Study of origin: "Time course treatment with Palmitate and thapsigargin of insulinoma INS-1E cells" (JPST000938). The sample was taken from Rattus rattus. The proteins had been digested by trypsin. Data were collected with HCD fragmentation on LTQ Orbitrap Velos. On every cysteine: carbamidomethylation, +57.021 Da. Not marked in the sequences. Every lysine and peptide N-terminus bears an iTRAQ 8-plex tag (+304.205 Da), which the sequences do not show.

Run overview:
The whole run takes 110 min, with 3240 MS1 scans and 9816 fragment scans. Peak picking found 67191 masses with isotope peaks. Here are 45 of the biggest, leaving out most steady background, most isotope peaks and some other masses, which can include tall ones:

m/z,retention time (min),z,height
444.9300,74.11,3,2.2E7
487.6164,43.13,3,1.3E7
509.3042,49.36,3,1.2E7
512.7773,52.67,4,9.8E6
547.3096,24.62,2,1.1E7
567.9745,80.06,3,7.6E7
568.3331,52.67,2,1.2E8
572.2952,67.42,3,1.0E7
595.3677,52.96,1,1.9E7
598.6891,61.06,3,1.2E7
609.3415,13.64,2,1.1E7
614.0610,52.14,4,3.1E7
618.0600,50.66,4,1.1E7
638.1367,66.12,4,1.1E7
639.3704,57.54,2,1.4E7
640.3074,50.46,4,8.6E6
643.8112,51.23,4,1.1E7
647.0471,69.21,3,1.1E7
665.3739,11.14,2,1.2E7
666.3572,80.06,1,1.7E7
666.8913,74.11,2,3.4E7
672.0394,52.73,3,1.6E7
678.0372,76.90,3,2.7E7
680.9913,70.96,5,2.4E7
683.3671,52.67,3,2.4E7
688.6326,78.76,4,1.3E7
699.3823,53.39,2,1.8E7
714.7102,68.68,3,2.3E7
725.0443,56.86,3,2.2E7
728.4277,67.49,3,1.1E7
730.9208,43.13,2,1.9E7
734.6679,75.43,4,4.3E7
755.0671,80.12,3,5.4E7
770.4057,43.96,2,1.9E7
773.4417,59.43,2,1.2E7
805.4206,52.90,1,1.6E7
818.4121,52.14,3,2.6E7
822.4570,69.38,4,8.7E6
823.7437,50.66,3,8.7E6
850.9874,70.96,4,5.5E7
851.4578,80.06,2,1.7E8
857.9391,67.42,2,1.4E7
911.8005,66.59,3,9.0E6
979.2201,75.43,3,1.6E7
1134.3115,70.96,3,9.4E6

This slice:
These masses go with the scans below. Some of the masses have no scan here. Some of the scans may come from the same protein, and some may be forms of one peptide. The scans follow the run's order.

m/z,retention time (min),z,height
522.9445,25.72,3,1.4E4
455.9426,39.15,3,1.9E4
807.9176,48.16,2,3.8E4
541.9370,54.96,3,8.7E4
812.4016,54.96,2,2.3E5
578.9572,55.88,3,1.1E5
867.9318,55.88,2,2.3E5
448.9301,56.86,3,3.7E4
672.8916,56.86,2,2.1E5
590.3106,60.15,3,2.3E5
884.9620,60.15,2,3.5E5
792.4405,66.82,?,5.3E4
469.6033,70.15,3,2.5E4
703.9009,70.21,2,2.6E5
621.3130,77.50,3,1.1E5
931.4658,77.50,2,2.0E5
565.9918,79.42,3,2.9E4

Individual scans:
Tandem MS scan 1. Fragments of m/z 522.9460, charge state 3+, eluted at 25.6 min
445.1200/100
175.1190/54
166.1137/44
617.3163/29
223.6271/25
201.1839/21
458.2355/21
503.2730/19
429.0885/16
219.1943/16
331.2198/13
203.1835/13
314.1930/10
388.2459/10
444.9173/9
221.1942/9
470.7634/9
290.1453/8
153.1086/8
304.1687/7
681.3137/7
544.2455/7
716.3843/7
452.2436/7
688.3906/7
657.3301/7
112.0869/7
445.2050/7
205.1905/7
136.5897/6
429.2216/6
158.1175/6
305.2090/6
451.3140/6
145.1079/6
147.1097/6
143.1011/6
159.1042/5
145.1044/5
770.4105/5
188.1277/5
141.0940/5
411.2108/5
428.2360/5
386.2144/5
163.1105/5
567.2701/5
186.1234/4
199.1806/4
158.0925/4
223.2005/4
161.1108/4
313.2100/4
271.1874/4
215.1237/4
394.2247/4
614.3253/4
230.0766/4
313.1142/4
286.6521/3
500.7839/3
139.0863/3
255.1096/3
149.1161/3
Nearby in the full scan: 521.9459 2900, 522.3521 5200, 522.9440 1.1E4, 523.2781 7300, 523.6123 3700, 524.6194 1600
Ion assignments: y1 175.12; y2²⁺ 166.11; b3-CH4SO 617.32; y3²⁺ 223.63; b2-CH4SO 503.27; y2 331.22; y2-NH3 314.19; b3 681.31; y4-NH3 544.25; b4-CH4SO 716.38; b1 452.24; y5-NH3 657.33; imm(R-NH3) 112.09; y3-NH3 429.22; tag ion 305.21; y6-NH3 770.41; y3-H2O 428.24; b2 567.27; y1-NH3 158.09; y2-H2O 313.21; y6²⁺ 394.22; y8²⁺ 500.78
Peptide candidates:
* M[Oxidation]DNVLIDDRR [very strong, 99%]

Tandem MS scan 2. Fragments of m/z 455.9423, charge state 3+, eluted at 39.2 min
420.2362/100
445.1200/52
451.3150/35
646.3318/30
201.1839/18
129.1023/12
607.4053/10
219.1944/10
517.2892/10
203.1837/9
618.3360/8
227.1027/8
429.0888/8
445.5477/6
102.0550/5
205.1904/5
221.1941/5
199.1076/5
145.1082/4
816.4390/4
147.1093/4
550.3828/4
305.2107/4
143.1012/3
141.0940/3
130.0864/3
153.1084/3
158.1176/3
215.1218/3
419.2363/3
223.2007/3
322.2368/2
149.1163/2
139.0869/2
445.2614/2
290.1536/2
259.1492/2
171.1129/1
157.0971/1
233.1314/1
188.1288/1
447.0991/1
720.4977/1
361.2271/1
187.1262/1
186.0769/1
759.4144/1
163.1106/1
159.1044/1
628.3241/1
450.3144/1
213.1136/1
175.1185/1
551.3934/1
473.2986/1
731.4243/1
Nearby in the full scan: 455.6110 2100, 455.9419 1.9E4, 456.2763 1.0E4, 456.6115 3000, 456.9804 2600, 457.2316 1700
Ion assignments: b1 420.24; y1 451.32; b3 646.33; int. GV-CO 129.10; y3 607.41; b2 517.29; a3 618.34; int. PE 227.10; imm(E) 102.06; int. PE-CO 199.11; b5 816.44; y2 550.38; tag ion 305.21; int. LG 171.11; int. GV 157.10; b4 759.41; b3-H2O 628.32; y2 M+1 551.39; a4 731.42
Peptide candidates:
* DPELGVK [very strong, 99%]

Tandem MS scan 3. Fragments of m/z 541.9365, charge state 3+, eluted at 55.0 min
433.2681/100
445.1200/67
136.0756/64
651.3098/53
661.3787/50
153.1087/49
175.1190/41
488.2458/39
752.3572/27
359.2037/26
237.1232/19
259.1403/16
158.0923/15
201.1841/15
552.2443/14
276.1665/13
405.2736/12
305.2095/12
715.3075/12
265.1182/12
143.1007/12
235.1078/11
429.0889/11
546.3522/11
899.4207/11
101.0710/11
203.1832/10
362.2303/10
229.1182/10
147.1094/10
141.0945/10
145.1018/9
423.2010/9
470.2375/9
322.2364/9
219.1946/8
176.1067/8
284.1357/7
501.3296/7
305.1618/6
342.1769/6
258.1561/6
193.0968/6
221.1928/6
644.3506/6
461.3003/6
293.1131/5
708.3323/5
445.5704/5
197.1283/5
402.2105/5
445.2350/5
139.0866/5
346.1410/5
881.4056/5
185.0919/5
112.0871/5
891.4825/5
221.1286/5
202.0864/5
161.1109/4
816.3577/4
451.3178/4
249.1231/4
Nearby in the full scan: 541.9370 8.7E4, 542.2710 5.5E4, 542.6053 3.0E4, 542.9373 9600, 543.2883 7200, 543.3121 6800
Ion assignments: b1 433.27; imm(Y) 136.08; y5-CH4SO 651.31; b3 661.38; y1 175.12; y4-CH4SO 488.25; y6-CH4SO 752.36; y3-CH4SO 359.20; y2-NH3 259.14; y1-NH3 158.09; y4 552.24; y2 276.17; a1 405.27; tag ion 305.21; y5 715.31; b2 546.35; y7-CH4SO 899.42; imm(Q) 101.07; y3 423.20; y2-H2O 258.16; b3-NH3 644.35; imm(R-NH3) 112.09; b5-H2O 891.48; y6 816.36
Peptide candidates:
* QLDFTYEM[Oxidation]TR [very strong, 99%]

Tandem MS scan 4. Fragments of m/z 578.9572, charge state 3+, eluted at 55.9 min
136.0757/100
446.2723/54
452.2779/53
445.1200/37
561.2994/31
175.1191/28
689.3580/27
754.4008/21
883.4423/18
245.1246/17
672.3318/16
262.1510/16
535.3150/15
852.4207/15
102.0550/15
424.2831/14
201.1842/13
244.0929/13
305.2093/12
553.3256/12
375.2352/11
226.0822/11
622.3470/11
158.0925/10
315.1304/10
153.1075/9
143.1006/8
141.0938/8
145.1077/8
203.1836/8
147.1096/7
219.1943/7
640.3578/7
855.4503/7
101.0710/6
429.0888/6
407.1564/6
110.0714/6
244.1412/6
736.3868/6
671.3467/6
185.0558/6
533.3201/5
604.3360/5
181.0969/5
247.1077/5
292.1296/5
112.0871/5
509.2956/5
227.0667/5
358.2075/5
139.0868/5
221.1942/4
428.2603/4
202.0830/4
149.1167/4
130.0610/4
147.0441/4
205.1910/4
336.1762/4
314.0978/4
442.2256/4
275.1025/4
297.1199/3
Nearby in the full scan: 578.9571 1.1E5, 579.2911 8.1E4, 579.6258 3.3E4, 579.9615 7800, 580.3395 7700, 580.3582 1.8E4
Ion assignments: imm(Y) 136.08; y4 446.27; b1 452.28; y5 561.30; y1 175.12; y6 689.36; b4 754.40; b5 883.44; y2-NH3 245.12; y6-NH3 672.33; y2 262.15; b2-H2O 535.32; y7 852.42; imm(E) 102.06; a1 424.28; int. NE 244.09; tag ion 305.21; b2 553.33; y3 375.24; int. NE-H2O 226.08; b3-H2O 622.35; y1-NH3 158.09; int. QDA 315.13; b3 640.36; a5 855.45; imm(Q) 101.07; int. NEY 407.16; y2-H2O 244.14; b4-H2O 736.39; y6-H2O 671.35; int. YQ 292.13; imm(R-NH3) 112.09; y3-NH3 358.21; y4-H2O 428.26; int. SN 202.08; y6-H2O²⁺ 336.18
Peptide candidates:
* FTSNEYQDALSR [very strong, 99%]

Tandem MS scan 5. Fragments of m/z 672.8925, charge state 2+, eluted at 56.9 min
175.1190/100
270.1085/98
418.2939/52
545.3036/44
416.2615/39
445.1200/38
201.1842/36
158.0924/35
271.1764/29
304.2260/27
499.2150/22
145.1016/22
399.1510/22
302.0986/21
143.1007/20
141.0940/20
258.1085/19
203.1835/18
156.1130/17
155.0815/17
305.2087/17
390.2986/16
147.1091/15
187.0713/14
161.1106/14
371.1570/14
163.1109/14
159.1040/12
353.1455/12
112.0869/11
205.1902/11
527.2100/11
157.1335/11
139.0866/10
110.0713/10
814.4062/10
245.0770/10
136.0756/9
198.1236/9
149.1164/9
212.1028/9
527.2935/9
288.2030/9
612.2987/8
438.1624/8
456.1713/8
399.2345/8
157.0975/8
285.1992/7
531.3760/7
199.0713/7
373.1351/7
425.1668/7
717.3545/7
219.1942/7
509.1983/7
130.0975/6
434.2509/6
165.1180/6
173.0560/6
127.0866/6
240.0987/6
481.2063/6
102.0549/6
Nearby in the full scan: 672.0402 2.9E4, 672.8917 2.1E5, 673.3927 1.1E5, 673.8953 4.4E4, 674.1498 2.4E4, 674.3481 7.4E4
Ion assignments: y1 175.12; int. PGD 270.11; b1 418.29; y5 545.30; y4 416.26; y1-NH3 158.09; y2-NH3 271.18; int. PGDE 399.15; int. GDE 302.10; int. EGA 258.11; tag ion 305.21; a1 390.30; imm(R-NH3) 112.09; int. PGDEGA 527.21; y8 814.41; y5-H2O 527.29; y2 288.20; int. PGDEG 456.17; y4-NH3 399.23; b2 531.38; int. DEGA 373.14; y7 717.35; int. EGA-H2O 240.10; imm(E) 102.05
Peptide candidates:
* LLPGDEGALR [very strong, 99%]

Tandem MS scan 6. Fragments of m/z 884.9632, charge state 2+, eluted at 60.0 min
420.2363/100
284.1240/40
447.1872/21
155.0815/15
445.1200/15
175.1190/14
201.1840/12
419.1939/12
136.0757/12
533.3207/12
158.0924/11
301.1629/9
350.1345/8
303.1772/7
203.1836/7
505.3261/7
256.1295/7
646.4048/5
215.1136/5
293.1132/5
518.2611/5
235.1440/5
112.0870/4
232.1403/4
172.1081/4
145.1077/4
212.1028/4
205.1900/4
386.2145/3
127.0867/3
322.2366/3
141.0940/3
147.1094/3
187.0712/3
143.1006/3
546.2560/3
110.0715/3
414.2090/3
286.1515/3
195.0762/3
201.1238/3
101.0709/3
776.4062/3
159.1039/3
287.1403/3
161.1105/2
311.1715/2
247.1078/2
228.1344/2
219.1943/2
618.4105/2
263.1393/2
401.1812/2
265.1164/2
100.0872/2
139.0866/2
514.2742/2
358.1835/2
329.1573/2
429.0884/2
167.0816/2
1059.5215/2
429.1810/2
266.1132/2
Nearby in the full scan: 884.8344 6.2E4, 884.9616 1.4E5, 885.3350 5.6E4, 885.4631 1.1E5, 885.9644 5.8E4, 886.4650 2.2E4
Ion assignments: b1 420.24; int. PGE 284.12; int. PGEY 447.19; int. PG 155.08; y1 175.12; imm(Y) 136.08; b2 533.32; y1-NH3 158.09; int. GEY 350.13; y3 303.18; a2 505.33; b3 646.40; y2-NH3 215.11; int. EY 293.11; int. YV-CO 235.14; imm(R-NH3) 112.09; y2 232.14; y4-CH4SO 386.21; int. PG-CO 127.09; int. GE 187.07; int. PGEYV 546.26; y3-NH3 286.15; imm(Q) 101.07; y7-CH4SO 776.41; int. VQ 228.13; a3 618.41; int. YV 263.14; int. EY-CO 265.12; y5-CH4SO 514.27; y10-CH4SO 1059.52; int. PGE-H2O 266.11
Peptide candidates:
* DLLPGEYVQM[Oxidation]AGR [very strong, 98%]

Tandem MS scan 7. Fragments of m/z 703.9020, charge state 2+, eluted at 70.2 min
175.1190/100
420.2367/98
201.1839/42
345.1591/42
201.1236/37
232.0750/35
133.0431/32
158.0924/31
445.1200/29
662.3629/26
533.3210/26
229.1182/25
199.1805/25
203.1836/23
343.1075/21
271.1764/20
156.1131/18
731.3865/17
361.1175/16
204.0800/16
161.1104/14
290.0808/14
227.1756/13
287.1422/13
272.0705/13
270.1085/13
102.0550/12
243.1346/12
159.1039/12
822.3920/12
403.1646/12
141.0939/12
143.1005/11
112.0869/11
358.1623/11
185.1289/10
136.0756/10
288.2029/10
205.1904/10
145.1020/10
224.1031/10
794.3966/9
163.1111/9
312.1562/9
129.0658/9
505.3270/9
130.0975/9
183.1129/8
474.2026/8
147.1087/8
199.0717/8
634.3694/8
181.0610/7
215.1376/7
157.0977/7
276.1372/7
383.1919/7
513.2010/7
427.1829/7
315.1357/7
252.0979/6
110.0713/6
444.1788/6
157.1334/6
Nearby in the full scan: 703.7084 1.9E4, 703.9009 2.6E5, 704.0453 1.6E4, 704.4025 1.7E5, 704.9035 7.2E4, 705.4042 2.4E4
Ion assignments: y1 175.12; b1 420.24; int. CAL 345.16; imm(C(cam)) 133.04; y1-NH3 158.09; b3 662.36; b2 533.32; int. ECA-H2O 343.11; y2-NH3 271.18; int. ECA 361.12; imm(E) 102.06; b4 822.39; int. LEC 403.16; imm(R-NH3) 112.09; y2 288.20; a4 794.40; a2 505.33; int. LECA 474.20; a3 634.37
Peptide candidates:
* DLECALLLR [very strong, 99%]

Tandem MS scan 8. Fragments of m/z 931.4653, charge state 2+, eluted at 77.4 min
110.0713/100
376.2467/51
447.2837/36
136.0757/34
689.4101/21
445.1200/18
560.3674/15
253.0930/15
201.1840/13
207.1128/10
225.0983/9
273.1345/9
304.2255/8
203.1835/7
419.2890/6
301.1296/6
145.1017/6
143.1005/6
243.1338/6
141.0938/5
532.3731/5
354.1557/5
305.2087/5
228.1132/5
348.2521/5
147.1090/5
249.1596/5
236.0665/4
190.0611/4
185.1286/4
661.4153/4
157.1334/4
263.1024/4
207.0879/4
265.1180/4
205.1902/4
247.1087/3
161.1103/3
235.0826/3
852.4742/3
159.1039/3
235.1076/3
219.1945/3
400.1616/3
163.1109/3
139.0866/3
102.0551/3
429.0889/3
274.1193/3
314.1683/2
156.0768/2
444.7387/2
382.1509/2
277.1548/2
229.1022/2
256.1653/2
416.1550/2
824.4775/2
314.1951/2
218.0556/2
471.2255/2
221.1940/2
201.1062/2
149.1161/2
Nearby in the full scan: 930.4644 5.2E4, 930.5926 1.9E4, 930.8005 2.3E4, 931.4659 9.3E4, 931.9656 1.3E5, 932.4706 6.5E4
Ion assignments: imm(H) 110.07; b1 376.25; b2 447.28; imm(Y) 136.08; b4 689.41; b3 560.37; int. DH 253.09; int. SF-CO 207.11; int. DH-CO 225.10; int. HY-CO 273.13; a2 419.29; int. HY 301.13; int. LE 243.13; a3 532.37; tag ion 305.21; a1 348.25; int. YL-CO 249.16; int. AL 185.13; a4 661.42; int. AL-CO 157.13; int. FD 263.10; b5 852.47; int. SF 235.11; int. FDH 400.16; y1-H2O 102.06; int. ALE 314.17; int. YL 277.15; int. DHY 416.16; a5 824.48
Peptide candidates:
* AALEYLGSFDHYAT [strong, 90%]

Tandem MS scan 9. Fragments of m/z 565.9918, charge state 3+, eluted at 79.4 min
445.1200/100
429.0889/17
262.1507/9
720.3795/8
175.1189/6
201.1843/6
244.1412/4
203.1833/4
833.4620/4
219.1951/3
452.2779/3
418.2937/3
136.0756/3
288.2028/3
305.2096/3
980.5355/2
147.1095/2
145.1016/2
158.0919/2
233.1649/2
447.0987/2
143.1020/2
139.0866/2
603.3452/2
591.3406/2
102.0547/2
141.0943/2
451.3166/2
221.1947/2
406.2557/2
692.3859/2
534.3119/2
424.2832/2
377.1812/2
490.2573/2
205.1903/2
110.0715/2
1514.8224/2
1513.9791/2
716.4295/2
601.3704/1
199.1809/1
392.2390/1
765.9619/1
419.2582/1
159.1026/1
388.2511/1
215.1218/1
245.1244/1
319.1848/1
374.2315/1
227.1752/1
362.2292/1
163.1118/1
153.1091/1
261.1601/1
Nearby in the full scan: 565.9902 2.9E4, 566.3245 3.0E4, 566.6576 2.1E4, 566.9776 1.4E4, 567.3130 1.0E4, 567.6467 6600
Ion assignments: y2 262.15; b4 720.38; y1 175.12; y2-H2O 244.14; b5 833.46; tag ion 305.21; b6 980.54; y1-NH3 158.09; y5 603.35; b3 591.34; imm(E) 102.05; b1 406.26; a4 692.39; b2 534.31; y3 377.18; y4 490.26; y6 716.43; y2-NH3 245.12
Peptide candidates:
* TQGELFLLLDSR [very strong, 99%]

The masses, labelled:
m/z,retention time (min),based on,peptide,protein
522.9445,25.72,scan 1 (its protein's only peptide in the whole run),M[Oxidation]DNVLIDDRR,Ppil4 (rests on one peptide)
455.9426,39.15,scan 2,DPELGVK,Tufm
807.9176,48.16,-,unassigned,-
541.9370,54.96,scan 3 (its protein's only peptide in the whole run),QLDFTYEM[Oxidation]TR,Wdr81 (rests on one peptide)
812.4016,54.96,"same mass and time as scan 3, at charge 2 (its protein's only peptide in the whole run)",QLDFTYEM[Oxidation]TR,Wdr81 (rests on one peptide)
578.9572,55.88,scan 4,FTSNEYQDALSR,Galns
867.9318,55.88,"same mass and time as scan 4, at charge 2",FTSNEYQDALSR,Galns
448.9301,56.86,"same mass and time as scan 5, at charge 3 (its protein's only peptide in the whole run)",LLPGDEGALR,Epg5 (rests on one peptide)
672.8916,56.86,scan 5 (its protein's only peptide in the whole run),LLPGDEGALR,Epg5 (rests on one peptide)
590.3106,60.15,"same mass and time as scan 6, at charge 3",DLLPGEYVQM[Oxidation]AGR,Skic2
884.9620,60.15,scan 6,DLLPGEYVQM[Oxidation]AGR,Skic2
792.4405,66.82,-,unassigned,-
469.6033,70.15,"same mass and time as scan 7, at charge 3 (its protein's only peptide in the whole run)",DLECALLLR,Taok2 (rests on one peptide)
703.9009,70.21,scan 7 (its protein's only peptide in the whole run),DLECALLLR,Taok2 (rests on one peptide)
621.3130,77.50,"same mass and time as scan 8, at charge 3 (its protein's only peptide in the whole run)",AALEYLGSFDHYAT,Ptprf (or a close relative) (rests on one peptide)
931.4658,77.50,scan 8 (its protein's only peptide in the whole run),AALEYLGSFDHYAT,Ptprf (or a close relative) (rests on one peptide)
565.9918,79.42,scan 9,TQGELFLLLDSR,Skic2

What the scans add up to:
- Scans 6 and 9: 2 peptides of SKI2 subunit of superkiller complex (Skic2, A0ABK0KVJ4, Rattus norvegicus). These scans cover residues 496-507 and 688-700 of its 1244 residues.